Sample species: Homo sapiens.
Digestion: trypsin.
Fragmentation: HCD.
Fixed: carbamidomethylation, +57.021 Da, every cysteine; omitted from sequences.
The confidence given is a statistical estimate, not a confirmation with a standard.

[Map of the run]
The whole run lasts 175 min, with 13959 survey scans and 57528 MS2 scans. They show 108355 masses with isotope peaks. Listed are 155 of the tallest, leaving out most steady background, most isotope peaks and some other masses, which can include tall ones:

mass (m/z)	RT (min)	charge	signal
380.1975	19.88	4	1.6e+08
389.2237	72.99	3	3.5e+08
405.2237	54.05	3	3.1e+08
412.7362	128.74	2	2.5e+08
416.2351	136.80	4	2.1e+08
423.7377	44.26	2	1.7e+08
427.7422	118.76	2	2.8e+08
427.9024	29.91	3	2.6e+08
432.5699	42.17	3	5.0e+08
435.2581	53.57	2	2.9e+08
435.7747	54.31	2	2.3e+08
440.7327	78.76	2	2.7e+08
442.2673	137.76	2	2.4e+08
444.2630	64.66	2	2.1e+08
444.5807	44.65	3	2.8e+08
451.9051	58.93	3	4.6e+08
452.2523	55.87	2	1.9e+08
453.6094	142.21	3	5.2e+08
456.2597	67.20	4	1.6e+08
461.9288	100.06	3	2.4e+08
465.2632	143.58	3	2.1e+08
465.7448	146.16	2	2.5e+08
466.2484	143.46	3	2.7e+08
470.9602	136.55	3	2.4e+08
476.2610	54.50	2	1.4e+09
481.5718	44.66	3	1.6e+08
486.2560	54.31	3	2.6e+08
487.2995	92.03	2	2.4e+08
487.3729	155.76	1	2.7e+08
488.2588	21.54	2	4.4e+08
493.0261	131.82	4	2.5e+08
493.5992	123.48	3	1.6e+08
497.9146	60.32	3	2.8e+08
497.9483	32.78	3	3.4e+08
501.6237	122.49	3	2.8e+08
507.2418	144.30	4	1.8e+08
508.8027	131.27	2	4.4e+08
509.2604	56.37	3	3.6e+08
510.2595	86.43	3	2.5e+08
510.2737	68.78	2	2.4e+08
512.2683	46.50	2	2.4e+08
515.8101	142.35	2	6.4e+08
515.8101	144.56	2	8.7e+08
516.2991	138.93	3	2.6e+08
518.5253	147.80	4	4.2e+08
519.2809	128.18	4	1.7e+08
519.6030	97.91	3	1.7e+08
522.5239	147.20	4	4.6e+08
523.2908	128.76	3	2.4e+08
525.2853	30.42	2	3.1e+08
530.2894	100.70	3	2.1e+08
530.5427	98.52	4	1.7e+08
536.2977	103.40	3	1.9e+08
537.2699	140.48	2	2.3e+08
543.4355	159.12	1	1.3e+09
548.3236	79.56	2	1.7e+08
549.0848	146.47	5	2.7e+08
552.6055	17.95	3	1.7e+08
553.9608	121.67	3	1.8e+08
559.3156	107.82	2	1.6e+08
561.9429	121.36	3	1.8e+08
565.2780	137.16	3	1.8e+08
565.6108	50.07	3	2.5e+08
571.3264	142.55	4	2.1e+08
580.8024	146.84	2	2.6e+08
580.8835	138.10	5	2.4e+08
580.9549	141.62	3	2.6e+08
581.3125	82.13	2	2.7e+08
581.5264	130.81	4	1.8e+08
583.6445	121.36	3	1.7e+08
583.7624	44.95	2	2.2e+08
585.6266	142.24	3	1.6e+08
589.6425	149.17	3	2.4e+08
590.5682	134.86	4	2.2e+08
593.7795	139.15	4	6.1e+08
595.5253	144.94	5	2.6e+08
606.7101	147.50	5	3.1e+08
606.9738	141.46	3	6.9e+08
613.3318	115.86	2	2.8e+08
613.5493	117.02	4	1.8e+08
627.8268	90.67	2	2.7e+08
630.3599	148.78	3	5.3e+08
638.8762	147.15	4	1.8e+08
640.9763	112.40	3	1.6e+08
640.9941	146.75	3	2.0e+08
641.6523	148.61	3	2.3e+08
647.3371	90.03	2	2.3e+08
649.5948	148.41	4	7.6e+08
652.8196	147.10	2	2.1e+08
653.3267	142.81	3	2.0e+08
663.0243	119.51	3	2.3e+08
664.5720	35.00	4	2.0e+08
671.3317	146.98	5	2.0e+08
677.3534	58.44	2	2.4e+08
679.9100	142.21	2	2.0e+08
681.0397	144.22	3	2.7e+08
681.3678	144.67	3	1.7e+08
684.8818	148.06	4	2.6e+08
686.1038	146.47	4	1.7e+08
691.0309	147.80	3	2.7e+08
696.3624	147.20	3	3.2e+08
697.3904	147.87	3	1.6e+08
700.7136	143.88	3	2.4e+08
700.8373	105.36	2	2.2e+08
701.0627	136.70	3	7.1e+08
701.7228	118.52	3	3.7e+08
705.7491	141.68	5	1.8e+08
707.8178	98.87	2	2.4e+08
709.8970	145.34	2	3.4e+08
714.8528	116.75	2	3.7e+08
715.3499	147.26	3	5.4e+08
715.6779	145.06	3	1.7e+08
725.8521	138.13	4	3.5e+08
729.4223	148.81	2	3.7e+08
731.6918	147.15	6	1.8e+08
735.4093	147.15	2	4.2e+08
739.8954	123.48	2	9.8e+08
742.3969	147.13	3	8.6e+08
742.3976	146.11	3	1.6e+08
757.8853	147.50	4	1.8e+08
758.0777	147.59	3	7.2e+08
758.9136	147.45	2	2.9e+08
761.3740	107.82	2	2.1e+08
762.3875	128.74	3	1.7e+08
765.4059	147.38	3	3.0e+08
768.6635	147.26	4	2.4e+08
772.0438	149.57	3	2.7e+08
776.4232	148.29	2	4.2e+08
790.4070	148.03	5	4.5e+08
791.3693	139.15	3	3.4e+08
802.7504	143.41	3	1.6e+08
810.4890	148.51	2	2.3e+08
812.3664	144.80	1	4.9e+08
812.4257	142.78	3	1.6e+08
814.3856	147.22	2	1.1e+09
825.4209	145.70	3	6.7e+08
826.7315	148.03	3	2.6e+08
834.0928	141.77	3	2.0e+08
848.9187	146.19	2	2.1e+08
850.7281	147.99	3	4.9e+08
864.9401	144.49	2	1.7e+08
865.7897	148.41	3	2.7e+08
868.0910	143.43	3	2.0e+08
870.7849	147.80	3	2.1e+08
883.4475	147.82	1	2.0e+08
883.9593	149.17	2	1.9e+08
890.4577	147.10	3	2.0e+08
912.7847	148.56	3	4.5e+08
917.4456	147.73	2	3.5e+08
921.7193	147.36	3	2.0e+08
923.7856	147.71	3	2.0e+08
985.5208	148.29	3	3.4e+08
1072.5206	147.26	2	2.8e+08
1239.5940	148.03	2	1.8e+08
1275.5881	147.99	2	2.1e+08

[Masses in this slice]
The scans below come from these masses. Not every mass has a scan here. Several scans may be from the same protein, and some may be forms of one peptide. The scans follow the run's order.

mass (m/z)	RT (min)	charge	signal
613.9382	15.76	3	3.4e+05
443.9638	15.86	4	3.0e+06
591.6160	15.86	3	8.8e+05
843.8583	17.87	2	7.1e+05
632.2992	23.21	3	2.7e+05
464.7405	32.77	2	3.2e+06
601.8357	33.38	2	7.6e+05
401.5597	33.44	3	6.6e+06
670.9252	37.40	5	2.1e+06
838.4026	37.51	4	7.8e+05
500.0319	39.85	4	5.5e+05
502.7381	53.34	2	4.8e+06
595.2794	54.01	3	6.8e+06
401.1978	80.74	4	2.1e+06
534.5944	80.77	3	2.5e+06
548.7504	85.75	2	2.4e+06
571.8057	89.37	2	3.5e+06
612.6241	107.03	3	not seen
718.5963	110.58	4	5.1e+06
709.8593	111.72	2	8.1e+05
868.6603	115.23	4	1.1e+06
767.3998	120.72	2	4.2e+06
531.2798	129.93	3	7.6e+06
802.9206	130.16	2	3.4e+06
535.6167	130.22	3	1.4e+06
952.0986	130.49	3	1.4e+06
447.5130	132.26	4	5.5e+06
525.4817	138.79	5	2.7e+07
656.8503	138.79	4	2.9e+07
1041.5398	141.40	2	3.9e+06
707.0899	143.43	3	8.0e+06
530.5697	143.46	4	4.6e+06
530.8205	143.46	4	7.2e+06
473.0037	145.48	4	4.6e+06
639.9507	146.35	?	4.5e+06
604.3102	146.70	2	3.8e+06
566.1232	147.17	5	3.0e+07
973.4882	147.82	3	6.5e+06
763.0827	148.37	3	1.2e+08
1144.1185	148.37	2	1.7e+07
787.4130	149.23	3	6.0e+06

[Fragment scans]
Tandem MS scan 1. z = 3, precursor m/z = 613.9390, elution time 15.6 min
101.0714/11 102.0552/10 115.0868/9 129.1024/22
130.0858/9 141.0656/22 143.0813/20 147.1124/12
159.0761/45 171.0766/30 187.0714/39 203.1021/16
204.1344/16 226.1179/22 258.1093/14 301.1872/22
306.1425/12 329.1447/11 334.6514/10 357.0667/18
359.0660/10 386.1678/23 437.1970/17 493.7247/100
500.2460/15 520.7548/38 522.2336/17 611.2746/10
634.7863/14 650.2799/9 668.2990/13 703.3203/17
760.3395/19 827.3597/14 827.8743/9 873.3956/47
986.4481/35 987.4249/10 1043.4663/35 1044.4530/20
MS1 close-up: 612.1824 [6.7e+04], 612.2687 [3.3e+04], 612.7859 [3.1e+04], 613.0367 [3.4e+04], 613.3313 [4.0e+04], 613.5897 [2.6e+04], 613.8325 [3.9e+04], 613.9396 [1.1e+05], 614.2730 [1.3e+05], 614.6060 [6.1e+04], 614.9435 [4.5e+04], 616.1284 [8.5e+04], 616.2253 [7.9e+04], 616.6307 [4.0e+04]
Proposed peptide: GEP[Oxidation]GSAGPQGP[Oxidation]P[Oxidation]GPSGEEGK
Probability: 35%
Close rivals: none of these, 65%
Ions assigned:
101.0714 imm(Q)
102.0552 imm(E)
129.1024 y_1-H2O
130.0858 y_1-NH3
143.0813 P[Oxidation]G-CO internal
147.1124 y_1
159.0761 a_2
171.0766 P[Oxidation]G internal
187.0714 b_2
204.1344 y_2
226.1179 PQ internal
258.1093 P[Oxidation]GS internal
329.1447 P[Oxidation]GSA internal
386.1678 P[Oxidation]GSAG internal
437.1970 y_9 2+
493.7247 y_10 2+
522.2336 y_11 2+
634.7863 y_13 2+
703.3203 y_7
760.3395 y_8
827.3597 y_18 2+
873.3956 y_9
986.4481 y_10
1043.4663 y_11

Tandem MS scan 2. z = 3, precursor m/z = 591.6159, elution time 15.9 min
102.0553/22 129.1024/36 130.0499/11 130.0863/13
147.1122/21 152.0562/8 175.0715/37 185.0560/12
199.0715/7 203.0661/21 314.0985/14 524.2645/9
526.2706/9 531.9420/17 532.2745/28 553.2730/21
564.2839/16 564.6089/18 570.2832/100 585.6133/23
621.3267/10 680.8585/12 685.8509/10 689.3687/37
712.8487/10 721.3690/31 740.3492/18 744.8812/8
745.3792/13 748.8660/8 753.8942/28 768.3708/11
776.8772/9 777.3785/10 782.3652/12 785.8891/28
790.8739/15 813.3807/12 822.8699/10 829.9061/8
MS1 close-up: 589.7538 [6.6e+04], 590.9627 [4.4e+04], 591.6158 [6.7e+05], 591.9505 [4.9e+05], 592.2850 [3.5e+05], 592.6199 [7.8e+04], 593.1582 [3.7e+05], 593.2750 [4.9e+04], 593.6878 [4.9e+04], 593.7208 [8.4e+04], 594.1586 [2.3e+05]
Proposed peptide: DSEAELQRRHEQM[Oxidation]K
Probability: 90%
Ions assigned:
102.0553 imm(E)
129.1024 y_1-H2O
130.0863 y_1-NH3
147.1122 y_1
175.0715 a_2
185.0560 b_2-H2O
203.0661 b_2
314.0985 b_3-H2O
524.2645 y_12 3+
553.2730 y_13 3+
570.2832 precursor-CH4SO 3+
585.6133 precursor-H2O 3+
621.3267 y_9 2+
685.8509 y_10 2+
689.3687 y_11-CH4SO 2+
712.8487 y_11-NH3 2+
721.3690 y_11 2+
740.3492 b_12 2+
753.8942 y_12-CH4SO 2+
776.8772 y_12-H2O 2+
777.3785 y_12-NH3 2+
785.8891 y_12 2+

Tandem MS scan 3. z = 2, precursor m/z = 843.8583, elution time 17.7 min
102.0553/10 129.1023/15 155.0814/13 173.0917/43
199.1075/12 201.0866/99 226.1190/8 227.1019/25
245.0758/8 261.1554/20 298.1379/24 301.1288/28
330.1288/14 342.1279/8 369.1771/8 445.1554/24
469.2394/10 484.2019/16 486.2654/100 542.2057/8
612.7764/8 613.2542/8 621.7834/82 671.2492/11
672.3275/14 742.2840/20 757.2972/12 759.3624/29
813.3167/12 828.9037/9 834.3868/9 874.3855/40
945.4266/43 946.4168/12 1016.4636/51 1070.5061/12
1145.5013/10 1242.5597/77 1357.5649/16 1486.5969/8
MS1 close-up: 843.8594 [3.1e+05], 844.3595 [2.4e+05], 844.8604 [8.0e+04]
Proposed peptide: AEEDPEAADSGEPQNK
Probability: 99%
Ions assigned:
102.0553 imm(E)
129.1023 y_1-H2O
173.0917 a_2
199.1075 PE-CO internal
201.0866 b_2
226.1190 PQ internal
227.1019 PE internal
245.0758 ED internal
261.1554 y_2
298.1379 PEA internal
330.1288 b_3
342.1279 EDP internal
369.1771 PEAA internal
445.1554 b_4
469.2394 y_4-NH3
484.2019 PEAAD internal
486.2654 y_4
542.2057 b_5
612.7764 y_12-H2O 2+
621.7834 y_12 2+
671.2492 b_6
672.3275 y_6
742.2840 b_7
759.3624 y_7
813.3167 b_8
874.3855 y_8
945.4266 y_9
1016.4636 y_10
1145.5013 y_11
1242.5597 y_12
1357.5649 y_13

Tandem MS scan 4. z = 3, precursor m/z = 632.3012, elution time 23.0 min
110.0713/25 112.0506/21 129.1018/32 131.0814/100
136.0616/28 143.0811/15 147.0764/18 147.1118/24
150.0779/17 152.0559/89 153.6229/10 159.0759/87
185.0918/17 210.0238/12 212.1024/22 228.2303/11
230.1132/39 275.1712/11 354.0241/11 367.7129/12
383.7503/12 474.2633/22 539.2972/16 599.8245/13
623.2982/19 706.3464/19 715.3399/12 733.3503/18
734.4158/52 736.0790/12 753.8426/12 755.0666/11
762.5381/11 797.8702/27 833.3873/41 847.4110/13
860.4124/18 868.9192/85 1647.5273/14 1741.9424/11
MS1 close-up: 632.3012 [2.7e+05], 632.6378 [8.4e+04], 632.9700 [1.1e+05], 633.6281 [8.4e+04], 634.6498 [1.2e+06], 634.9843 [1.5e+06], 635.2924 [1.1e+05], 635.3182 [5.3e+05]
Proposed peptide: SAAAEERSVNSSTMAQQK
Probability: 99%
Ions assigned:
129.1018 y_1-H2O
131.0814 a_2
143.0811 AA internal
147.1118 y_1
159.0759 b_2
212.1024 b_3-H2O
230.1132 b_3
275.1712 y_2
474.2633 y_4
706.3464 y_6
715.3399 b_7
733.3503 y_13 2+
797.8702 y_14 2+
833.3873 y_15 2+
860.4124 y_16-NH3 2+
868.9192 y_16 2+

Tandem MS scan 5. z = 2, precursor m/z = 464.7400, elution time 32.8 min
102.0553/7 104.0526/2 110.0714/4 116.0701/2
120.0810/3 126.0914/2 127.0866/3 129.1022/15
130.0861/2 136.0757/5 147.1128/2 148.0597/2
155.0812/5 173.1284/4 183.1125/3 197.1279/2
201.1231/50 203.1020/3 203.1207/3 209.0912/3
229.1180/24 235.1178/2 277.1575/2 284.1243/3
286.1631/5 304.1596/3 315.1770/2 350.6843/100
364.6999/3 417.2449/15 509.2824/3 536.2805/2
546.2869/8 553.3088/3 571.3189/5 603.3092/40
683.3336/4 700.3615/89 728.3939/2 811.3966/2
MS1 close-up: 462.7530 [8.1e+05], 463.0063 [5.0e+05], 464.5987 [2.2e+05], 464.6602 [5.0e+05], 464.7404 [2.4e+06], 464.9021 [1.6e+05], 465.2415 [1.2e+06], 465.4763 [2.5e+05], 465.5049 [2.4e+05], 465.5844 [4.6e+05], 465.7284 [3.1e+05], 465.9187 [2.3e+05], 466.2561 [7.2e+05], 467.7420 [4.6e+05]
Proposed peptide: VEPGELRE
Probability: 99%
Ions assigned:
102.0553 imm(E)
127.0866 PG-CO internal
148.0597 y_1
155.0812 PG internal
201.1231 a_2
229.1180 b_2
284.1243 EPG internal
304.1596 y_2
350.6843 y_6 2+
417.2449 y_3
546.2869 y_4
553.3088 PGELR internal
603.3092 y_5
683.3336 y_6-NH3
700.3615 y_6
811.3966 y_7-H2O

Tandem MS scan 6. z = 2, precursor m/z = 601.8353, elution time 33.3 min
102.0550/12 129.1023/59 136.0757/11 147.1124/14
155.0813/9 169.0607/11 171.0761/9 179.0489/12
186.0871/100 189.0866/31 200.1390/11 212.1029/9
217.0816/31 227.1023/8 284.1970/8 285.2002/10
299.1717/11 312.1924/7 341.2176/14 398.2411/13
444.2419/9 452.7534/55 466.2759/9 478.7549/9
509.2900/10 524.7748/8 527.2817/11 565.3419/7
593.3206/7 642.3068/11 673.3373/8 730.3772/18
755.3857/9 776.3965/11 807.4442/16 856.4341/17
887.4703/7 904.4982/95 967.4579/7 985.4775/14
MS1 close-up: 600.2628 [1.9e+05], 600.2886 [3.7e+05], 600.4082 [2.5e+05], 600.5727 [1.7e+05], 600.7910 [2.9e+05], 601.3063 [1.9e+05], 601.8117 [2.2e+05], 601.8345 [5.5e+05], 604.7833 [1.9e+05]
Proposed peptide: ANLPNQVYRK
Probability: 99%
Ions assigned:
129.1023 y_1-H2O
136.0757 imm(Y)
147.1124 y_1
169.0607 b_2-NH3
186.0871 b_2
212.1029 PN internal
285.2002 y_2-H2O
299.1717 b_3
444.2419 y_7-NH3 2+
452.7534 y_7 2+
466.2759 y_3
509.2900 y_8 2+
565.3419 y_4
593.3206 precursor-NH3 2+
807.4442 y_6
887.4703 y_7-NH3
904.4982 y_7

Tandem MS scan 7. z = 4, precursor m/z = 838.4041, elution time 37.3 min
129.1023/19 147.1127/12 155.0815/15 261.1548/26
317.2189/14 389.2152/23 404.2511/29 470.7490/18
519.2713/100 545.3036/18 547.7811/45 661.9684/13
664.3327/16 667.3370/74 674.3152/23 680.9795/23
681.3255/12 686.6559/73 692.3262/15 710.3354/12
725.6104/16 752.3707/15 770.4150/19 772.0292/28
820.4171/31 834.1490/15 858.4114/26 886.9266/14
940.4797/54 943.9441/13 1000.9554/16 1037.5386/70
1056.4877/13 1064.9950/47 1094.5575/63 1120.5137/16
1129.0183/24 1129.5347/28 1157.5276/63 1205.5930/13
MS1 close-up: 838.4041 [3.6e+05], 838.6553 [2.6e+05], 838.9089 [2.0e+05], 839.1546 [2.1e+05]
Proposed peptide: NGDKGHAGLAGARGAP[Oxidation]GPDGNNGAQGPP[Oxidation]GPQGVQGGK
Probability: 35%
Close rivals: none of these, 65%
Ions assigned:
129.1023 y_1-H2O
147.1127 y_1
155.0815 GP internal
261.1548 y_3
389.2152 y_4
470.7490 y_10 2+
519.2713 y_11 2+
545.3036 y_6
547.7811 y_12 2+
667.3370 b_15 2+
686.6559 b_23 3+
710.3354 b_24 3+
752.3707 b_17 2+
770.4150 y_8
772.0292 b_26 3+
834.1490 precursor-NH3 4+
858.4114 b_19 2+
886.9266 b_20 2+
940.4797 y_10
943.9441 b_21 2+
1000.9554 b_22 2+
1037.5386 y_11
1056.4877 b_24-NH3 2+
1064.9950 b_24 2+
1094.5575 y_12
1120.5137 b_25-NH3 2+
1129.0183 b_25 2+
1157.5276 b_26 2+
1205.5930 b_13

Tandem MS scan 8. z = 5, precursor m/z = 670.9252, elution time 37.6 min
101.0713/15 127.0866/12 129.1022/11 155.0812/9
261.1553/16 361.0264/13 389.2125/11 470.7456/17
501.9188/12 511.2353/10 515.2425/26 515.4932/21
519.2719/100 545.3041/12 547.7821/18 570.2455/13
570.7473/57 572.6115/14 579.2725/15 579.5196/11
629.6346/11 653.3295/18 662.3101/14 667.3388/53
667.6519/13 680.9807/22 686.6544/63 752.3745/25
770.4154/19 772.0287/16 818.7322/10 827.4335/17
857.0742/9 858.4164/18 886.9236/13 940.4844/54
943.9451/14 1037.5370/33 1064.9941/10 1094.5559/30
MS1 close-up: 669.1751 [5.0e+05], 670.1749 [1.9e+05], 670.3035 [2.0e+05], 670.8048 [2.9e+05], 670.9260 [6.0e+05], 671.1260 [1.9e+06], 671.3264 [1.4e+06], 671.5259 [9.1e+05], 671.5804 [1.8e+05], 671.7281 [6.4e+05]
Proposed peptide: NGDKGHAGLAGARGAP[Oxidation]GPDGNNGAQGPP[Oxidation]GPQGVQGGK
Probability: 40%
Close rivals: none of these, 60%
Ions assigned:
101.0713 imm(Q)
127.0866 GP-CO internal
129.1022 y_1-H2O
155.0812 GP internal
261.1553 y_3
389.2125 y_4
470.7456 y_10 2+
501.9188 b_17 3+
519.2719 y_11 2+
545.3041 y_6
547.7821 y_12 2+
572.6115 b_19 3+
629.6346 b_21 3+
667.3388 b_15 2+
667.6519 b_22 3+
686.6544 b_23 3+
752.3745 b_17 2+
770.4154 y_8
772.0287 b_26 3+
827.4335 y_9
858.4164 b_19 2+
886.9236 b_20 2+
940.4844 y_10
943.9451 b_21 2+
1037.5370 y_11
1064.9941 b_24 2+
1094.5559 y_12

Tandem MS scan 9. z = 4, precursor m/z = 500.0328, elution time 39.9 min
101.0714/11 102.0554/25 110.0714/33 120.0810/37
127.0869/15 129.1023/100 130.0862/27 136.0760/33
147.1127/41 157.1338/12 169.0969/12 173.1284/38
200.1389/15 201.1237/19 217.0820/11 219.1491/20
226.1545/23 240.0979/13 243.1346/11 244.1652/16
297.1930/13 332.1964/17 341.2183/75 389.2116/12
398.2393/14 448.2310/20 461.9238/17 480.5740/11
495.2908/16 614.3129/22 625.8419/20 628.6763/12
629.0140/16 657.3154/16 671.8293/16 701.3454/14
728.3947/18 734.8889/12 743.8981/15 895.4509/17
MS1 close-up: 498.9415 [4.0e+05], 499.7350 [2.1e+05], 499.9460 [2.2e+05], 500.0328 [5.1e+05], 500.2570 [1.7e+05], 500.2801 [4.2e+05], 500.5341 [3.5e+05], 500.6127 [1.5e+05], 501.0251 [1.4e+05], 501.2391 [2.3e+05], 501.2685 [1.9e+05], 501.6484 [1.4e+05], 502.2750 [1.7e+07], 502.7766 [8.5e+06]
Proposed peptide: IPAKTPPAPKTPPSSGEPPK
Probability: 90%
Ions assigned:
102.0554 imm(E)
129.1023 y_1-H2O
130.0862 y_1-NH3
147.1127 y_1
226.1545 y_2-H2O
244.1652 y_2
297.1930 PAK internal
341.2183 y_3
398.2393 PAKT internal
448.2310 y_9 2+
495.2908 PAKTP internal
614.3129 y_6
628.6763 y_19 3+
629.0140 y_19 3+ isotope
701.3454 y_7
734.8889 y_15-H2O 2+
743.8981 y_15 2+
895.4509 y_9

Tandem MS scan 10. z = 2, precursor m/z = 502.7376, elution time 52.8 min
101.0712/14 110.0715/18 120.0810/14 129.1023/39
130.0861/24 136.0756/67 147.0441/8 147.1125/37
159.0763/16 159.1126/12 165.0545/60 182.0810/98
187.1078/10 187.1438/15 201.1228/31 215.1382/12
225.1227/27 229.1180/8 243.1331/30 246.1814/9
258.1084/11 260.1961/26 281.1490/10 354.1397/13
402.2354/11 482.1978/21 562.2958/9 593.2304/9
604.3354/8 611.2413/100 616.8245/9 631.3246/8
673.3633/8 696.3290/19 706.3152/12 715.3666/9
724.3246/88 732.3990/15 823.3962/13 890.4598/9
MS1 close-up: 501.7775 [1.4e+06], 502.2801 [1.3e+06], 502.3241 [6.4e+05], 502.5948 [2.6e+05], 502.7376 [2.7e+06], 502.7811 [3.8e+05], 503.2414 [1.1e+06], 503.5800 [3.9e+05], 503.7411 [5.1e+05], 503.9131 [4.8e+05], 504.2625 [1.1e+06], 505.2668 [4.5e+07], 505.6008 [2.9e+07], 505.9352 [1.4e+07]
Proposed peptide: TDHGAEIVY
Probability: 99%
Ions assigned:
110.0715 imm(H)
136.0756 imm(Y)
182.0810 y_1
215.1382 EI-CO internal
225.1227 EI-H2O internal
243.1331 EI internal
258.1084 GAE internal
281.1490 y_2
354.1397 b_3
482.1978 b_5
593.2304 b_6-H2O
611.2413 b_6
696.3290 a_7
706.3152 b_7-H2O
724.3246 b_7
823.3962 b_8

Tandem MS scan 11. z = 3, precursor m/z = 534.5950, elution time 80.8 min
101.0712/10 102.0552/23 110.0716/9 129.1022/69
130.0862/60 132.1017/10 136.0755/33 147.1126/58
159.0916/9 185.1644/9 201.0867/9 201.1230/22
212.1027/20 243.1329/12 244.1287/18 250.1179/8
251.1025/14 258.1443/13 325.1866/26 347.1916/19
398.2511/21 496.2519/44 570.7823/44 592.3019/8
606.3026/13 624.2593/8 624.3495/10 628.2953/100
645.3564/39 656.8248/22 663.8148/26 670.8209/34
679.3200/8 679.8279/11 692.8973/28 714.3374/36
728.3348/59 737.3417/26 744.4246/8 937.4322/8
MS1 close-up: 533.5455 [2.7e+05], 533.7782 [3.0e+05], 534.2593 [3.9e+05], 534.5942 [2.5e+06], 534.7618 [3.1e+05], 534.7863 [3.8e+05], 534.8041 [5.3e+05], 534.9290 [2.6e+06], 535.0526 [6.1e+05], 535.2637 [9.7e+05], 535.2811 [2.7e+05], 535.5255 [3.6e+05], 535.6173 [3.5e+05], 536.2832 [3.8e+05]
Proposed peptide: DIRSYRYWDAEK
Probability: 90%
Ions assigned:
102.0552 imm(E)
129.1022 y_1-H2O
130.0862 y_1-NH3
136.0755 imm(Y)
147.1126 y_1
159.0916 imm(W)
201.0867 AE internal
201.1230 a_2
251.1025 SY internal
258.1443 y_2-H2O
347.1916 y_3
496.2519 y_11 3+
570.7823 b_8 2+
628.2953 b_9 2+
663.8148 b_10 2+
728.3348 b_11 2+

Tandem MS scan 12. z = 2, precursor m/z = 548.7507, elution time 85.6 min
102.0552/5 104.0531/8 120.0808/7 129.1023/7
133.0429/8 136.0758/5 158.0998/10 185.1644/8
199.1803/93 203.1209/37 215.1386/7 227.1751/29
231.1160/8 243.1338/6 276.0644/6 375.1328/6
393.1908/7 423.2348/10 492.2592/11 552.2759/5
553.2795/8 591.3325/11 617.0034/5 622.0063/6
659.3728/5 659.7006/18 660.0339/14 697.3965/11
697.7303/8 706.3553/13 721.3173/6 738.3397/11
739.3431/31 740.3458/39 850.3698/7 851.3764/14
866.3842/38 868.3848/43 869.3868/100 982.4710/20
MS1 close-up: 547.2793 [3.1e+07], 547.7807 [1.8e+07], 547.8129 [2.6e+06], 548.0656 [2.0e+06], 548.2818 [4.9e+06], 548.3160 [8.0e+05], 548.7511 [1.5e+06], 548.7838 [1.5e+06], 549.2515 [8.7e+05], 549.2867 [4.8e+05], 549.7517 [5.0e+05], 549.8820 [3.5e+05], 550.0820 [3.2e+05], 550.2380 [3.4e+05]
Proposed peptide: MVCDVVSRM
Probability: 99%
Ions assigned:
104.0531 imm(M)
133.0429 imm(C(cam))
203.1209 a_2
231.1160 b_2
393.1908 y_3
492.2592 y_4
591.3325 y_5
706.3553 y_6
866.3842 y_7

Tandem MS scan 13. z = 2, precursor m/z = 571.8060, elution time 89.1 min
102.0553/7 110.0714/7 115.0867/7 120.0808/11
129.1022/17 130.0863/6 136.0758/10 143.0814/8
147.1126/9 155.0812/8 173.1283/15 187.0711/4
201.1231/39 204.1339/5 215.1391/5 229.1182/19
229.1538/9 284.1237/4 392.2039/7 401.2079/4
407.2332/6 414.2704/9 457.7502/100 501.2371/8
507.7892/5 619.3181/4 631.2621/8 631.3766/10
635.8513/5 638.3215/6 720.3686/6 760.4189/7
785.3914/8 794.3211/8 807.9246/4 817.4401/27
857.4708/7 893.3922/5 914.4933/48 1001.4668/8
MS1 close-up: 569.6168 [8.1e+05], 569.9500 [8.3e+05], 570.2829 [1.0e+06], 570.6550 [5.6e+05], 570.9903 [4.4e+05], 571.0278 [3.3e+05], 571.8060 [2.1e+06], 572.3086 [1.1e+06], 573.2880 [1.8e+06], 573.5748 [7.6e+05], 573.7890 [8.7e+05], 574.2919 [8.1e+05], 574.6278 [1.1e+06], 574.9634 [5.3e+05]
Against scan 5, this peptide measures about 214.13 Da heavier. The peaks in common include that scan's b_2. Shifted by that mass, divided by the ion's charge: that scan's y_3 to 631.3766 (y_5 here), y_4 to 760.4189 (y_6 here), y_5 to 817.4401 (y_7 here), y_6 to 914.4933 (y_8 here), y_6 2+ to 457.7502 (y_8 2+ here).
Proposed peptide: VEPGELRETL
Probability: 85%
Close rivals: none of these, 15%
Ions assigned:
102.0553 imm(E)
155.0812 PG internal
187.0711 GE internal
201.1231 a_2
215.1391 y_2-H2O
229.1182 b_2
284.1237 EPG internal
457.7502 y_8 2+
631.3766 y_5
760.4189 y_6
817.4401 y_7
914.4933 y_8

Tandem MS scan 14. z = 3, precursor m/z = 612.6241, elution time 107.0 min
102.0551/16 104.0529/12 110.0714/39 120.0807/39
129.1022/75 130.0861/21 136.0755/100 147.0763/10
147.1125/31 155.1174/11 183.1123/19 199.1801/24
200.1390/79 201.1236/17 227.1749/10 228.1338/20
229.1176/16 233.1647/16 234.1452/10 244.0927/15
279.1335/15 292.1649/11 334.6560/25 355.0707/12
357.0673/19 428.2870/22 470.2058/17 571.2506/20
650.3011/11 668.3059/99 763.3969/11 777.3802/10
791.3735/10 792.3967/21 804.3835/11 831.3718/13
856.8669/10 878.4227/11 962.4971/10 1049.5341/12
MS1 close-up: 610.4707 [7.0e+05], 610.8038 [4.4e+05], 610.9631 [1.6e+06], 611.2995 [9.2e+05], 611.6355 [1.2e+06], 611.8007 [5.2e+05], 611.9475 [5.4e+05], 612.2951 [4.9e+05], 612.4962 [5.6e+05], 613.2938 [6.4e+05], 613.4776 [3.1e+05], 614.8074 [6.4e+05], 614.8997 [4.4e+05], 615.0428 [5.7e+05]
Proposed peptide: N[Deamidated]IYKEIENYPTCYK
Probability: 40%
Close rivals: NIYKEIENYPTCYK via the M+1 peak, 40%; NIYKEIEN[Deamidated]YPTCYK, 10%
A deamidated peptide is hard to tell from a heavier isotope of the unmodified one.
Ions assigned for the leading candidate:
102.0551 imm(E)
129.1022 y_1-H2O
130.0861 y_1-NH3
136.0755 imm(Y)
147.0763 y_2-NH3 2+
147.1125 y_1
201.1236 a_2
229.1176 b_2
244.0927 EN internal
292.1649 y_2-H2O
334.6560 y_5 2+
470.2058 y_3
571.2506 y_4
650.3011 y_5-H2O
668.3059 y_5
831.3718 y_6

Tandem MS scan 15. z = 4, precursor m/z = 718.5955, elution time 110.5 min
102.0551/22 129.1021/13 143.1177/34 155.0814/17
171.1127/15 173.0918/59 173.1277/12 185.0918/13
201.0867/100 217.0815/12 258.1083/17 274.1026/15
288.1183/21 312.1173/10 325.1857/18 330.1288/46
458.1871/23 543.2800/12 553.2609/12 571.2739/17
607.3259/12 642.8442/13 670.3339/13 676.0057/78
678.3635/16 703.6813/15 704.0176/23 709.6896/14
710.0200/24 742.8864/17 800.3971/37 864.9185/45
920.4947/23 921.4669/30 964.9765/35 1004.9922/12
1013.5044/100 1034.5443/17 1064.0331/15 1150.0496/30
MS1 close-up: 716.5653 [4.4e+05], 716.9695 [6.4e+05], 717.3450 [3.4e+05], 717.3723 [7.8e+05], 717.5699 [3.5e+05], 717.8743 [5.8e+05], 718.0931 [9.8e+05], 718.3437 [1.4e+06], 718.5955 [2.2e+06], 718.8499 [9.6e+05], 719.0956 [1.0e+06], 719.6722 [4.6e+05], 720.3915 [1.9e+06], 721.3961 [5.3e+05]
Proposed peptide: AEEAGIGDTPSLEDEAAGHVTQARMVSK via the M+2 peak
Probability: 99%
Ions assigned:
102.0551 imm(E)
129.1021 y_1-H2O
143.1177 GI-CO internal
171.1127 GI internal
173.0918 a_2
185.0918 PS internal
201.0867 b_2
217.0815 DT internal
258.1083 EAG internal
274.1026 GDT internal
312.1173 b_3-H2O
330.1288 b_3
458.1871 b_5
543.2800 a_6
553.2609 b_6-H2O
571.2739 b_6
607.3259 y_11 2+
642.8442 y_12 2+
676.0057 y_19 3+
678.3635 y_13 2+
709.6896 y_20 3+
710.0200 y_20 3+ isotope
742.8864 y_14 2+
800.3971 y_15 2+
864.9185 y_16 2+
920.4947 y_8
921.4669 y_17 2+
964.9765 y_18 2+
1004.9922 y_19-NH3 2+
1013.5044 y_19 2+
1064.0331 y_20 2+
1150.0496 y_22 2+

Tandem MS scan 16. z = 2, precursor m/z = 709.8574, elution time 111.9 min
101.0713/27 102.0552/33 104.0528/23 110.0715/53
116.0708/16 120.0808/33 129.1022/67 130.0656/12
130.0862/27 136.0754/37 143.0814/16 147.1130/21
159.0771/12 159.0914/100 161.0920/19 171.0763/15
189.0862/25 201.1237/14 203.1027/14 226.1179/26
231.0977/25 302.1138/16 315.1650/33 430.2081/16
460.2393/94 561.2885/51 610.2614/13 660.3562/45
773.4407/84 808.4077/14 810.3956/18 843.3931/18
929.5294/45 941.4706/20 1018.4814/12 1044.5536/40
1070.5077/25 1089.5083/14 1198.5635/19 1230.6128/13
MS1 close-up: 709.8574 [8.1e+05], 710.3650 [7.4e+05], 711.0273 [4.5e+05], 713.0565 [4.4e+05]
Proposed peptide: STWDGVIVTPSEK
Probability: 99%
Ions assigned:
102.0552 imm(E)
129.1022 y_1-H2O
130.0862 y_1-NH3
147.1130 y_1
159.0914 imm(W)
161.0920 a_2
171.0763 b_2-H2O
189.0862 b_2
201.1237 VT internal
302.1138 WD internal
460.2393 y_4
561.2885 y_5
660.3562 y_6
773.4407 y_7
929.5294 y_9
941.4706 b_9-H2O
1044.5536 y_10

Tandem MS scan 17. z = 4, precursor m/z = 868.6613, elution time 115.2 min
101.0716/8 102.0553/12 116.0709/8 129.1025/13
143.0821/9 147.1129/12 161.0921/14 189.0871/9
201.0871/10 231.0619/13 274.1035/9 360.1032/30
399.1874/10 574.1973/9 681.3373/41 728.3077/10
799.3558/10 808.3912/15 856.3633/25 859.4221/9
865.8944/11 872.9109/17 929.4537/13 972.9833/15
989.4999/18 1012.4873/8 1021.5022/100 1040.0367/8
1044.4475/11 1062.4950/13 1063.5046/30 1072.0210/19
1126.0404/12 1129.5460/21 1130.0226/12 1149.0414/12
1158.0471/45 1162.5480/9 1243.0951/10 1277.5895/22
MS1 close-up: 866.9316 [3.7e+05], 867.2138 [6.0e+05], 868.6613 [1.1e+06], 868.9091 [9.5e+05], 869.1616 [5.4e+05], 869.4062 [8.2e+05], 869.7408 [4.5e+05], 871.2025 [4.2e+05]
Proposed peptide: STPTAEAEEAGIGDTPSLEDEAAGHVTQARM[Oxidation]VSK
Probability: 90%
Ions assigned:
101.0716 imm(Q)
102.0553 imm(E)
129.1025 y_1-H2O
143.0821 AA internal
147.1129 y_1
161.0921 a_2
189.0871 b_2
201.0871 AE internal
274.1035 GDT internal
399.1874 PTAE internal
681.3373 y_19 3+
808.3912 y_15 2+
872.9109 y_16 2+
929.4537 y_17 2+
972.9833 y_18 2+
989.4999 y_19-CH4SO 2+
1012.4873 y_19-H2O 2+
1021.5022 y_19 2+
1044.4475 b_11
1063.5046 y_20-NH3 2+
1072.0210 y_20 2+
1129.5460 y_21 2+
1149.0414 y_22-H2O 2+
1158.0471 y_22 2+
1243.0951 y_24 2+

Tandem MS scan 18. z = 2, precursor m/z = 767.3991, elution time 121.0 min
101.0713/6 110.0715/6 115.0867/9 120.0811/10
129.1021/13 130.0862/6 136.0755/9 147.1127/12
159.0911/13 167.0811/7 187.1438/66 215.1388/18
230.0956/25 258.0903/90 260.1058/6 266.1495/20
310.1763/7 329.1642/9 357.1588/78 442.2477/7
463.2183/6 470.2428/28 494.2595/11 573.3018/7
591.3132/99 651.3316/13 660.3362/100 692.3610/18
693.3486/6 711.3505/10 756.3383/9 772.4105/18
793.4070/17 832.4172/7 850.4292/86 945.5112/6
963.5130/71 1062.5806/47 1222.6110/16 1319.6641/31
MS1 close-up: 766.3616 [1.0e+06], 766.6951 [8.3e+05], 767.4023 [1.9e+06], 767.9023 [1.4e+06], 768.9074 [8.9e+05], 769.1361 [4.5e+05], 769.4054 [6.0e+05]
Proposed peptide: TLPCVLGTTPPSYK
Probability: 99%
Ions assigned:
129.1021 y_1-H2O
130.0862 y_1-NH3
136.0755 imm(Y)
147.1127 y_1
187.1438 a_2
215.1388 b_2
230.0956 PC-CO internal
258.0903 PC internal
260.1058 CV internal
310.1763 y_2
357.1588 PCV internal
470.2428 LPCV internal
494.2595 y_4
573.3018 y_5-H2O
591.3132 y_5
651.3316 y_12-H2O 2+
660.3362 y_12 2+
692.3610 y_6
793.4070 y_7
832.4172 y_8-H2O
850.4292 y_8
945.5112 y_9-H2O
963.5130 y_9
1062.5806 y_10
1222.6110 y_11
1319.6641 y_12

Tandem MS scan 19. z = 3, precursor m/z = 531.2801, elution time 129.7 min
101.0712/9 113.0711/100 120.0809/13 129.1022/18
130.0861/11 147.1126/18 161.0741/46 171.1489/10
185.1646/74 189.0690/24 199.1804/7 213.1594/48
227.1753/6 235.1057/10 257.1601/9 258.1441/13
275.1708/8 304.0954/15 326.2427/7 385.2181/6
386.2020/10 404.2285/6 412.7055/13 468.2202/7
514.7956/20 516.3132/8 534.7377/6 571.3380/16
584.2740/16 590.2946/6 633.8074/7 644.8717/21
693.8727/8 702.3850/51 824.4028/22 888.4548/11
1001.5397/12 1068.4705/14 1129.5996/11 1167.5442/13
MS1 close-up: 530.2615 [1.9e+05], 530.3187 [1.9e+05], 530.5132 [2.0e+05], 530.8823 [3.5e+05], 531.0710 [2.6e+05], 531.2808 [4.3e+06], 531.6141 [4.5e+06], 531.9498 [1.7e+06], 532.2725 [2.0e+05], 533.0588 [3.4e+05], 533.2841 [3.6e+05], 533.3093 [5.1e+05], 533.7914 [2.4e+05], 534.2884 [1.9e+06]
Proposed peptide: GMDFIGRDALLQQK
Probability: 99%
Ions assigned:
101.0712 imm(Q)
120.0809 imm(F)
129.1022 y_1-H2O
130.0861 y_1-NH3
147.1126 y_1
161.0741 a_2
189.0690 b_2
257.1601 y_2-H2O
258.1441 y_2-NH3
275.1708 y_2
304.0954 b_3
385.2181 y_3-H2O
386.2020 y_3-NH3
514.7956 y_9 2+
516.3132 y_4
571.3380 y_10 2+
644.8717 y_11 2+
693.8727 y_12-NH3 2+
702.3850 y_12 2+
Probable second peptide in the scan: VLLVVDEPHADWAK, charge 3, m/z 531.29; its peaks: b_2 213.1594, b_3 326.2427, y_3 404.2285, y_5 590.2946, y_7 824.4028, y_9 1068.4705, y_10 1167.5442

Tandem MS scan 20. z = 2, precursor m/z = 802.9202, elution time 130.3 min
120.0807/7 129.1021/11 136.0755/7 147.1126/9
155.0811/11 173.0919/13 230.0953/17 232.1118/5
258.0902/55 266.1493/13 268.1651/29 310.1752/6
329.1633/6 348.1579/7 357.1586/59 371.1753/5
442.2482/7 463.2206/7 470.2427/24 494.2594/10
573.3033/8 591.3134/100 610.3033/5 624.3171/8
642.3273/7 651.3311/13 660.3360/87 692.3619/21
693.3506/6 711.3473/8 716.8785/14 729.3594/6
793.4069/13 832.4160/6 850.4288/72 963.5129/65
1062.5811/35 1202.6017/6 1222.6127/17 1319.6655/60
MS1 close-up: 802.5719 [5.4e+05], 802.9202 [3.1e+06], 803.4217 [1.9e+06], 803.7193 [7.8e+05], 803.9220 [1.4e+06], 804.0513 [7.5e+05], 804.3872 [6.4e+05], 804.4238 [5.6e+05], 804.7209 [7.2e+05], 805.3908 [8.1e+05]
Relative to scan 18, this peptide measures about 71.04 Da heavier. Recurring here: that scan's y_6, y_7, y_8, y_9, y_10, y_11, y_12 and y_12 2+.
Proposed peptide: ATLPCVLGTTPPSYK
Probability: 99%
Ions assigned:
129.1021 y_1-H2O
136.0755 imm(Y)
147.1126 y_1
155.0811 b_2-H2O
173.0919 b_2
230.0953 PC-CO internal
258.0902 PC internal
268.1651 b_3-H2O
310.1752 y_2
348.1579 PSY internal
357.1586 PCV internal
371.1753 LPC internal
470.2427 LPCV internal
494.2594 y_4
573.3033 y_5-H2O
591.3134 y_5
624.3171 b_6-H2O
642.3273 b_6
651.3311 y_12-H2O 2+
660.3360 y_12 2+
692.3619 y_6
716.8785 y_13 2+
793.4069 y_7
832.4160 y_8-H2O
850.4288 y_8
963.5129 y_9
1062.5811 y_10
1222.6127 y_11
1319.6655 y_12

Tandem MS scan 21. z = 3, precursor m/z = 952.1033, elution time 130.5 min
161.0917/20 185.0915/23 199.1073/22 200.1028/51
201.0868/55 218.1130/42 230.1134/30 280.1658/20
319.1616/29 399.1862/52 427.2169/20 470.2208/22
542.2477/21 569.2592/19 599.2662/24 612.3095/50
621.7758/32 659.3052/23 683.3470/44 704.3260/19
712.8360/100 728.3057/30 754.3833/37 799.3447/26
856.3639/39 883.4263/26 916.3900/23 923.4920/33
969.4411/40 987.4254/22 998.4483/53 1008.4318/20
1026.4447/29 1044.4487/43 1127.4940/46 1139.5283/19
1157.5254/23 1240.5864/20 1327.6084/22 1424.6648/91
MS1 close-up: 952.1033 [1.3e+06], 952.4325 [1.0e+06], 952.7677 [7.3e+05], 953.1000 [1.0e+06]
Proposed peptide: STPTAEAEEAGIGDTPSLEDEAAGHVTQA
Probability: 99%
Ions assigned:
161.0917 a_2
185.0915 PS internal
199.1073 TP internal
200.1028 y_2-H2O
201.0868 y_2-NH3
218.1130 y_2
230.1134 TQ internal
319.1616 y_3
399.1862 PTAE internal
427.2169 PSLE internal
470.2208 PTAEA internal
542.2477 PSLED internal
569.2592 b_6-H2O
599.2662 PTAEAE internal
612.3095 y_6
683.3470 y_7
704.3260 y_14-NH3 2+
712.8360 y_14 2+
754.3833 y_8
883.4263 y_9
916.3900 b_9
987.4254 b_10
998.4483 y_10
1026.4447 b_11-H2O
1044.4487 b_11
1127.4940 y_11
1139.5283 b_12-H2O
1157.5254 b_12
1240.5864 y_12
1327.6084 y_13
1424.6648 y_14

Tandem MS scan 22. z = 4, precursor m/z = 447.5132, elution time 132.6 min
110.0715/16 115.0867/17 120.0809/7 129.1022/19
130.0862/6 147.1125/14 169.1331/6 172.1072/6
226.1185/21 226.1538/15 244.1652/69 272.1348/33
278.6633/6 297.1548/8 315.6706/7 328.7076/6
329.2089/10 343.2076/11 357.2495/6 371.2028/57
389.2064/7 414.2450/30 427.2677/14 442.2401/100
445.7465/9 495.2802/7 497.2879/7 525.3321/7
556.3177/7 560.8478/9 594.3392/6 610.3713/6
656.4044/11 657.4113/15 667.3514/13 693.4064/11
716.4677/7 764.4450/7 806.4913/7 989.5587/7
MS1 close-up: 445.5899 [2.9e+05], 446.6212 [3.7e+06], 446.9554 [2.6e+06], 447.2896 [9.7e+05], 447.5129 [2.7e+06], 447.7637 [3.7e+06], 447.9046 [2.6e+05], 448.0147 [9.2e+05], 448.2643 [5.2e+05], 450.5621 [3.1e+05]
Proposed peptide: RDVAPQAPVHFLVIPK
Probability: 99%
Ions assigned:
110.0715 imm(H)
120.0809 imm(F)
129.1022 y_1-H2O
130.0862 y_1-NH3
147.1125 y_1
226.1185 PQ internal
226.1538 y_2-H2O
244.1652 y_2
272.1348 b_2
297.1548 APQ internal
343.2076 a_3
357.2495 y_3
371.2028 b_3
414.2450 a_4
427.2677 y_7 2+
442.2401 b_4
497.2879 VHFL internal
525.3321 y_9 2+
560.8478 y_10 2+
594.3392 PVHFL internal
667.3514 b_6
693.4064 PVHFLV internal
716.4677 y_6

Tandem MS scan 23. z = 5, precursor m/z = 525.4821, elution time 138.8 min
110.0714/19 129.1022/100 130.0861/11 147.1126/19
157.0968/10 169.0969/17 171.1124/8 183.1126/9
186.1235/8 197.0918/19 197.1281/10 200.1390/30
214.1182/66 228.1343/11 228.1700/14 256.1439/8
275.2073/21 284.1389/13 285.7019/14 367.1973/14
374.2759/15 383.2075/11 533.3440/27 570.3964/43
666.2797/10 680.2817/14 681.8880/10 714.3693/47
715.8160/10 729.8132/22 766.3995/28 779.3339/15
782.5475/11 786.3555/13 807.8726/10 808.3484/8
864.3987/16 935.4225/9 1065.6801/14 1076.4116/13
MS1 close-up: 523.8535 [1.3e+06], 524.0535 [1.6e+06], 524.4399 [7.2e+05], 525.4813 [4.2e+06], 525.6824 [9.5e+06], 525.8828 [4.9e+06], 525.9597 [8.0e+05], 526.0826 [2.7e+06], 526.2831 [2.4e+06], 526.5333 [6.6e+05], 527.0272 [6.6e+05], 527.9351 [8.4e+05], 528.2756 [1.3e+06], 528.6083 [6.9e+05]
Proposed peptide: VNLGVGAYRTDDCHPWVLPVVKK
Probability: 90%
Ions assigned:
110.0714 imm(H)
129.1022 y_1-H2O
130.0861 y_1-NH3
147.1126 y_1
157.0968 GV internal
171.1124 LG internal
186.1235 a_2
197.0918 b_2-NH3
197.1281 PV internal
200.1390 NL-CO internal
214.1182 b_2
228.1343 NL internal
228.1700 VK internal
256.1439 PW-CO internal
275.2073 y_2
284.1389 PW internal
285.7019 y_5 2+
367.1973 b_4-NH3
374.2759 y_3
383.2075 PWV internal
533.3440 y_9 2+
570.3964 y_5
681.8880 y_11 2+
714.3693 y_18 3+
766.3995 y_20 3+
782.5475 y_7
1065.6801 y_9

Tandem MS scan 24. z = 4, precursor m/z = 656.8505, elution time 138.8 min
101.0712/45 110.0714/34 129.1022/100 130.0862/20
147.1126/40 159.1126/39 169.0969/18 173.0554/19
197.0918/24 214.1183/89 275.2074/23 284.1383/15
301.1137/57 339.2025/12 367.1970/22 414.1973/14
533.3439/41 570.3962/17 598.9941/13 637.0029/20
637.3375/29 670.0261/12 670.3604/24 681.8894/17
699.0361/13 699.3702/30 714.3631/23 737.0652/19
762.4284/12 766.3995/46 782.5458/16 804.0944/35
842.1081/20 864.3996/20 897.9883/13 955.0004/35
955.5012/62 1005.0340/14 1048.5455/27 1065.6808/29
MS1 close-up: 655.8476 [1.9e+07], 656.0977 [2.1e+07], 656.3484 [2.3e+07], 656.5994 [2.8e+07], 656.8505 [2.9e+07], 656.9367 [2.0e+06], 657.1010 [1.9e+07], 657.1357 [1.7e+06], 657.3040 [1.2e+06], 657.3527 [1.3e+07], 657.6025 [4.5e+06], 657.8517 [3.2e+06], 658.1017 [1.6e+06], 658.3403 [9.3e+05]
Proposed peptide: VNLGVGAYRTDDCHPWVLPVVKK via the M+1 peak
Probability: 90%
Ions assigned:
110.0714 imm(H)
129.1022 y_1-H2O
130.0862 y_1-NH3
147.1126 y_1
197.0918 b_2-NH3
214.1183 b_2
275.2074 y_2
284.1383 PW internal
367.1970 b_4-NH3
533.3439 y_9 2+
570.3962 y_5
681.8894 y_11 2+
714.3631 y_18 3+
766.3995 y_20 3+
782.5458 y_7
804.0944 y_21 3+
842.1081 y_22 3+
1065.6808 y_9

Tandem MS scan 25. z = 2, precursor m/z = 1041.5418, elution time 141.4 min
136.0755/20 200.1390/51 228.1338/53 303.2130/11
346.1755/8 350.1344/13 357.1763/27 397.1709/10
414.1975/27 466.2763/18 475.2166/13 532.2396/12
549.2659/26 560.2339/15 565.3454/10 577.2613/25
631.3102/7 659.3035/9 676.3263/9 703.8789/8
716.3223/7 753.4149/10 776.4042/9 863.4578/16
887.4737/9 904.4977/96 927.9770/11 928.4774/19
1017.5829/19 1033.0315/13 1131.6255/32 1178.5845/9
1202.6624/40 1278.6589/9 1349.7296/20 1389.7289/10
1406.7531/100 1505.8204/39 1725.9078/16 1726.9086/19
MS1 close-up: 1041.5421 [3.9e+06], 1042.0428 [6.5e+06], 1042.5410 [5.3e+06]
Compared with scan 6, this peptide measures about 879.41 Da heavier. The peaks in common include that scan's y_3, y_4 and y_7. Shifted by that mass: that scan's b_3 to 1178.5845 (b_11 here).
Proposed peptide: NLEGYVGFANLPNQVYRK
Probability: 99%
Ions assigned:
136.0755 imm(Y)
200.1390 a_2
228.1338 b_2
303.2130 y_2
350.1344 EGY internal
357.1763 b_3
397.1709 b_4-NH3
414.1975 b_4
466.2763 y_3
549.2659 a_5
560.2339 b_5-NH3
565.3454 y_4
577.2613 b_5
659.3035 b_6-NH3
676.3263 b_6
703.8789 y_12 2+
716.3223 b_7-NH3
753.4149 y_13 2+
863.4578 y_15 2+
887.4737 y_7-NH3
904.4977 y_7
927.9770 y_16 2+
928.4774 y_16 2+ isotope
1017.5829 y_8
1033.0315 precursor-NH3 2+
1131.6255 y_9
1178.5845 b_11
1202.6624 y_10
1349.7296 y_11
1389.7289 y_12-NH3
1406.7531 y_12
1505.8204 y_13
1725.9078 y_15
1726.9086 y_15 isotope

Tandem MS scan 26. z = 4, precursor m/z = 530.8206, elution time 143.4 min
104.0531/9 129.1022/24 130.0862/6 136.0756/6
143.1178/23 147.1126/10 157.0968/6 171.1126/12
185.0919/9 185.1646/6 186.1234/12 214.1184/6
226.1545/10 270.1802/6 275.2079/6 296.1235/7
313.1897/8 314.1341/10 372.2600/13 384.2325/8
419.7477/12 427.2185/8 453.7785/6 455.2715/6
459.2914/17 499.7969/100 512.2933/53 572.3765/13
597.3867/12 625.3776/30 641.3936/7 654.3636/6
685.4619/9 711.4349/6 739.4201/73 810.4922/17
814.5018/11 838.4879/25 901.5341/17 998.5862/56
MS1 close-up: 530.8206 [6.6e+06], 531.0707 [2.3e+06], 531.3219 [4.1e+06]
Proposed peptide: RINAGLNVIGIPSEIISPKK via the M+1 peak
Probability: 99%
Ions assigned:
129.1022 y_1-H2O
130.0862 y_1-NH3
143.1178 GL-CO internal
147.1126 y_1
157.0968 PS-CO internal
171.1126 GL internal
185.0919 PS internal
186.1234 NV-CO internal
214.1184 NV internal
226.1545 PK internal
270.1802 VIG internal
275.2079 y_2
296.1235 PSE-H2O internal
313.1897 b_6 2+
314.1341 PSE internal
372.2600 y_3
384.2325 b_3
419.7477 b_8 2+
427.2185 IPSE internal
455.2715 b_4
459.2914 y_4
499.7969 y_9 2+
512.2933 b_5
572.3765 y_5
597.3867 a_6
625.3776 b_6
641.3936 y_12 2+
685.4619 y_6
739.4201 b_7
810.4922 a_8
814.5018 y_7
838.4879 b_8
901.5341 y_8
998.5862 y_9

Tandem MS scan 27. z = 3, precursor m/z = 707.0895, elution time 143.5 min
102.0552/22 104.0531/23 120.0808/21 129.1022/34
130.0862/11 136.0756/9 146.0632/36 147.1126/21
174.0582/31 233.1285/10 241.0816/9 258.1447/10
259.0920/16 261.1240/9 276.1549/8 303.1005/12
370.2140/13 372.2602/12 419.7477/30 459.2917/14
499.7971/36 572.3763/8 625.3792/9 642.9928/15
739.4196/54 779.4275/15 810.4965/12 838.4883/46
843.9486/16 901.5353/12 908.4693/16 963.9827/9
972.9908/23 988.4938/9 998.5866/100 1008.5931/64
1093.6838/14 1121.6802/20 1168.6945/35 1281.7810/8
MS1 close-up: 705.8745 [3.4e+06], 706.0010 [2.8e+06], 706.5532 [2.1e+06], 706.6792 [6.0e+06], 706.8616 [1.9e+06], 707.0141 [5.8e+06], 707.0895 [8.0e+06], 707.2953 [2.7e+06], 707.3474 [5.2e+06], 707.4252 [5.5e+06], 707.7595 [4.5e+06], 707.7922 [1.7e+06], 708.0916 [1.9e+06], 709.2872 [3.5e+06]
Proposed peptide: RINAGLNVIGIPSEIISPKK
Probability: 99%
Ions assigned:
102.0552 imm(E)
129.1022 y_1-H2O
130.0862 y_1-NH3
147.1126 y_1
370.2140 b_7 2+
372.2602 y_3
419.7477 b_8 2+
459.2917 y_4
499.7971 y_9 2+
572.3763 y_5
625.3792 b_6
739.4196 b_7
810.4965 a_8
838.4883 b_8
901.5353 y_8
998.5866 y_9
1008.5931 b_10
1093.6838 a_11
1121.6802 b_11
1168.6945 y_11
1281.7810 y_12

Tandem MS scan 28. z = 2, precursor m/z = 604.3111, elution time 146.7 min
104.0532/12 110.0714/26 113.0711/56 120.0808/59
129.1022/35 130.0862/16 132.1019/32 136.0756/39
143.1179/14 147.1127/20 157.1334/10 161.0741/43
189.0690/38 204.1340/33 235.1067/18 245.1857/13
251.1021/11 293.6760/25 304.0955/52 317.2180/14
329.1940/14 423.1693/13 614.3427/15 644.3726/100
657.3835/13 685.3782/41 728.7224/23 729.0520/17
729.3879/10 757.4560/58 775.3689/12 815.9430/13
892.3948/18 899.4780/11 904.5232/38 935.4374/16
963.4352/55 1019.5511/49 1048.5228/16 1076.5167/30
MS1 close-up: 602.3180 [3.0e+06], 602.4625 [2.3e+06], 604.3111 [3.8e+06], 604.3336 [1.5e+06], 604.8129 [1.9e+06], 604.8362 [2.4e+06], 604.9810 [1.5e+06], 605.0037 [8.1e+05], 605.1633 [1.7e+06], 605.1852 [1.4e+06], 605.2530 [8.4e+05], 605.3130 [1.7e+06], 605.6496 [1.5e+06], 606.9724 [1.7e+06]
Against scan 19, this peptide measures about 384.21 Da lighter. Recurring here: scan 19's b_2 and b_3. Shifted by that mass: that scan's y_4 to 132.1019 (y_1 here).
Proposed peptide: GMDFIGRDALL
Probability: 99%
Ions assigned:
104.0532 imm(M)
120.0808 imm(F)
132.1019 y_1
161.0741 a_2
189.0690 b_2
245.1857 y_2
304.0955 b_3
644.3726 y_6
757.4560 y_7
892.3948 b_8
904.5232 y_8
935.4374 a_9
963.4352 b_9
1019.5511 y_9
1048.5228 a_10
1076.5167 b_10

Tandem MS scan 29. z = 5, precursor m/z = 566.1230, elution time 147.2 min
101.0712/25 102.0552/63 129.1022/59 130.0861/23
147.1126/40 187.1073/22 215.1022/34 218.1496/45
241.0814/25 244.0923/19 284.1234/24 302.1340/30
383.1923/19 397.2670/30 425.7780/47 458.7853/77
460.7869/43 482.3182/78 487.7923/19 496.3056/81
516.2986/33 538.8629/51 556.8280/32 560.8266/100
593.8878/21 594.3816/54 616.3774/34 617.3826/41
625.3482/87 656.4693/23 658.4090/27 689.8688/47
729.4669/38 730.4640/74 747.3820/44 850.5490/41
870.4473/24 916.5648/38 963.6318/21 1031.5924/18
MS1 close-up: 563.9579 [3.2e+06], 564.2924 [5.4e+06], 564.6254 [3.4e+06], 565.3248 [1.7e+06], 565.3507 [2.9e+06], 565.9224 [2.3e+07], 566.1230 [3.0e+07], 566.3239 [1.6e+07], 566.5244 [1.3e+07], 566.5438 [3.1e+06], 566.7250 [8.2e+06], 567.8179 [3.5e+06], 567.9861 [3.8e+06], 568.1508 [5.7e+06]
Proposed peptide: KPIPRISQAEEEDQQLLGHLLLVAK via the M+1 peak
Probability: 98%
Ions assigned:
101.0712 imm(Q)
102.0552 imm(E)
129.1022 y_1-H2O
130.0861 y_1-NH3
147.1126 y_1
218.1496 y_2
244.0923 DQ internal
397.2670 y_7 2+
425.7780 y_8 2+
460.7869 b_8 2+
482.3182 y_9 2+
487.7923 b_9-NH3 2+
496.3056 b_9 2+
538.8629 y_10 2+
560.8266 b_10 2+
594.3816 y_11-NH3 2+
625.3482 b_11 2+
656.4693 y_6
658.4090 y_12-NH3 2+
689.8688 b_12 2+
747.3820 b_13 2+
850.5490 y_8
963.6318 y_9

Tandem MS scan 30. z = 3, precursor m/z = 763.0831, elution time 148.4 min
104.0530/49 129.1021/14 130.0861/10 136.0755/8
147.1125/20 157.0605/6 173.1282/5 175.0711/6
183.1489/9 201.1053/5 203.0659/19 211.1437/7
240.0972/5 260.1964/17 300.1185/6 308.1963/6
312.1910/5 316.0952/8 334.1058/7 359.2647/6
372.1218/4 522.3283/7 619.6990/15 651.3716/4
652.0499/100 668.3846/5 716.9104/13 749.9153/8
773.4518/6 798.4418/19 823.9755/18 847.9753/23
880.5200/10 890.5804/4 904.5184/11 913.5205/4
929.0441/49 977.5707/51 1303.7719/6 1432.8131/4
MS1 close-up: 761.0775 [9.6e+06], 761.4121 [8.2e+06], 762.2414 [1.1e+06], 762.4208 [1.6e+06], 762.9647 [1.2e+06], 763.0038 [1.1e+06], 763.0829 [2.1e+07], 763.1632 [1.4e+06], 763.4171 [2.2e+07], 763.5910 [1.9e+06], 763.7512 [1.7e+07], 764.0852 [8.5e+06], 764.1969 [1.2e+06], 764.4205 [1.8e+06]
Proposed peptide: SDMPPLTLEGIQDRVLYVLK
Probability: 99%
Ions assigned:
104.0530 imm(M)
129.1021 y_1-H2O
130.0861 y_1-NH3
136.0755 imm(Y)
147.1125 y_1
175.0711 a_2
183.1489 PL-CO internal
203.0659 b_2
211.1437 PL internal
260.1964 y_2
308.1963 PPL internal
312.1910 PLT internal
316.0952 b_3-H2O
334.1058 b_3
359.2647 y_3
522.3283 y_4
651.3716 PPLTLE internal
652.0499 y_17 3+
716.9104 y_12 2+
773.4518 y_13 2+
823.9755 y_14 2+
880.5200 y_15 2+
890.5804 y_7
929.0441 y_16 2+
977.5707 y_17 2+
1303.7719 y_11
1432.8131 y_12

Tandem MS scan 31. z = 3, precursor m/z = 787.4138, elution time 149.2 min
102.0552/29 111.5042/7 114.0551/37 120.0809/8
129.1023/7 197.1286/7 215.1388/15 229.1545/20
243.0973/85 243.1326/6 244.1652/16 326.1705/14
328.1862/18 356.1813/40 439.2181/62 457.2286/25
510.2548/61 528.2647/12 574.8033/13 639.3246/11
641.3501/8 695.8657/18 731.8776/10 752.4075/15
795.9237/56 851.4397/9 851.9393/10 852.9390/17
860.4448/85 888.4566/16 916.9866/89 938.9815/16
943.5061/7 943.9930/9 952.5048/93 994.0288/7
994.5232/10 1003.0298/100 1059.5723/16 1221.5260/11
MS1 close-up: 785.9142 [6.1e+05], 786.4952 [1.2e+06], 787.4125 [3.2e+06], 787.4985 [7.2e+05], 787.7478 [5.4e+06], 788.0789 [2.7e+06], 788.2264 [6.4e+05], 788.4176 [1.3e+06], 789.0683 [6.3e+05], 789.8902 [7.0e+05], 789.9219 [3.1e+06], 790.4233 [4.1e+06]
Proposed peptide: [Acetyl]-AELTALESLIEMGFPRGRAEK
Probability: 99%
Ions assigned:
102.0552 imm(E)
114.0551 b_1
120.0809 imm(F)
129.1023 y_1-H2O
197.1286 LT-H2O internal
215.1388 LT internal
243.0973 b_2
243.1326 EL internal
328.1862 a_3
356.1813 b_3
439.2181 b_4-H2O
457.2286 b_4
510.2548 b_5-H2O
528.2647 b_5
574.8033 y_10 2+
639.3246 y_11 2+
641.3501 b_6
695.8657 y_12 2+
752.4075 y_13 2+
795.9237 y_14 2+
851.4397 y_15-H2O 2+
851.9393 y_15-NH3 2+
860.4448 y_15 2+
916.9866 y_16 2+
943.5061 y_8-NH3
943.9930 y_17-NH3 2+
952.5048 y_17 2+
994.0288 y_18-H2O 2+
994.5232 y_18-NH3 2+
1003.0298 y_18 2+
1059.5723 y_19 2+

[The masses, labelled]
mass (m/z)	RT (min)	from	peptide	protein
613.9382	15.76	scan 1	GEP[Oxidation]GSAGPQGP[Oxidation]P[Oxidation]GPSGEEGK (only a guess)	COL1A2, if the peptide is right
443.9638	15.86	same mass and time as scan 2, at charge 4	DSEAELQRRHEQM[Oxidation]K	SEPTIN7
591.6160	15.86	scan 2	DSEAELQRRHEQM[Oxidation]K	SEPTIN7
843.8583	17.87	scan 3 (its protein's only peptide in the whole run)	AEEDPEAADSGEPQNK	TERF2IP (rests on one peptide)
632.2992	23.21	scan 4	SAAAEERSVNSSTMAQQK	a variant or close relative of SEPTIN7
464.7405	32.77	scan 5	VEPGELRE	HAPLN2
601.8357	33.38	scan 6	ANLPNQVYRK	SEPTIN7
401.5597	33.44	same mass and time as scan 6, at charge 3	ANLPNQVYRK	SEPTIN7
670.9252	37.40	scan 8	NGDKGHAGLAGARGAP[Oxidation]GPDGNNGAQGPP[Oxidation]GPQGVQGGK (only a guess)	COL1A2, if the peptide is right
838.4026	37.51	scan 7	NGDKGHAGLAGARGAP[Oxidation]GPDGNNGAQGPP[Oxidation]GPQGVQGGK (only a guess)	COL1A2, if the peptide is right
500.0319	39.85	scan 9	IPAKTPPAPKTPPSSGEPPK	MAPT
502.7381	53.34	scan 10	TDHGAEIVY	MAPT
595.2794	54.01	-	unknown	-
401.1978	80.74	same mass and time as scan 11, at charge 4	DIRSYRYWDAEK	GOT1
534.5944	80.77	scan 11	DIRSYRYWDAEK	GOT1
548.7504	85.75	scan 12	MVCDVVSRM	GNAO1
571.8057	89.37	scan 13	VEPGELRETL	HAPLN2
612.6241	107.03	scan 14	N[Deamidated]IYKEIENYPTCYK (uncertain)	NAPG
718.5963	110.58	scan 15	AEEAGIGDTPSLEDEAAGHVTQARMVSK via the M+2 peak	a variant or close relative of MAPT
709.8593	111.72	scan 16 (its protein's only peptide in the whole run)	STWDGVIVTPSEK	ILF2 (rests on one peptide)
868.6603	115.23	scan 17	STPTAEAEEAGIGDTPSLEDEAAGHVTQARM[Oxidation]VSK	a variant or close relative of MAPT
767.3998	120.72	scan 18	TLPCVLGTTPPSYK	HAPLN2
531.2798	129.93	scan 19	GMDFIGRDALLQQK	PDPR
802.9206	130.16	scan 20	ATLPCVLGTTPPSYK	HAPLN2
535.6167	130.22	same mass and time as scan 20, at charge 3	ATLPCVLGTTPPSYK	HAPLN2
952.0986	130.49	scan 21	STPTAEAEEAGIGDTPSLEDEAAGHVTQA	a variant or close relative of MAPT
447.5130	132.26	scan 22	RDVAPQAPVHFLVIPK	HINT2
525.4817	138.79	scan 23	VNLGVGAYRTDDCHPWVLPVVKK	GOT1
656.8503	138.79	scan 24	VNLGVGAYRTDDCHPWVLPVVKK via the M+1 peak	GOT1
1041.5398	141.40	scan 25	NLEGYVGFANLPNQVYRK	SEPTIN7
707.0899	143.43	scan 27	RINAGLNVIGIPSEIISPKK	PDPR
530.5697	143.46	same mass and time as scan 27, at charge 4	RINAGLNVIGIPSEIISPKK	PDPR
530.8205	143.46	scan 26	RINAGLNVIGIPSEIISPKK via the M+1 peak	PDPR
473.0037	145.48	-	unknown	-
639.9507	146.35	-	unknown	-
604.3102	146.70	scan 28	GMDFIGRDALL	PDPR
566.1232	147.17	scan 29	KPIPRISQAEEEDQQLLGHLLLVAK via the M+1 peak	HINT2
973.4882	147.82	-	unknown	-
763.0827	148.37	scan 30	SDMPPLTLEGIQDRVLYVLK	NDUFAB1
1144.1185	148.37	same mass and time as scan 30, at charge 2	SDMPPLTLEGIQDRVLYVLK	NDUFAB1
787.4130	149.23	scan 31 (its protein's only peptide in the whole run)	[Acetyl]-AELTALESLIEMGFPRGRAEK	UBXN1 (rests on one peptide)

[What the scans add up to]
- Scans 2, 4, 6 and 25: 4 peptides of Septin-7 (SEPTIN7, Q16181) or of its close relatives.
- Scans 5, 13, 18 and 20: 4 peptides of Hyaluronan and proteoglycan link protein 2 (HAPLN2, Q9GZV7). These scans cover residues 53-67 and 73-82 of its 340 residues.
- Scans 9, 10, 15, 17 and 21: 5 peptides of Microtubule-associated protein tau (MAPT, P10636) or of its close relatives.
- Scans 11, 23 and 24: 2 peptides of Aspartate aminotransferase, cytoplasmic (GOT1, P17174). These scans cover residues 34-56 and 155-166 of its 413 residues.
- Scans 19, 26, 27 and 28: 3 peptides of Pyruvate dehydrogenase phosphatase regulatory subunit, mitochondrial (PDPR, Q8NCN5). These scans cover residues 142-161 and 746-759 of its 879 residues.
- Scans 22 and 29: 2 peptides of Adenosine 5'-monophosphoramidase HINT2 (HINT2, Q9BX68). These scans cover residues 79-119 of its 163 residues.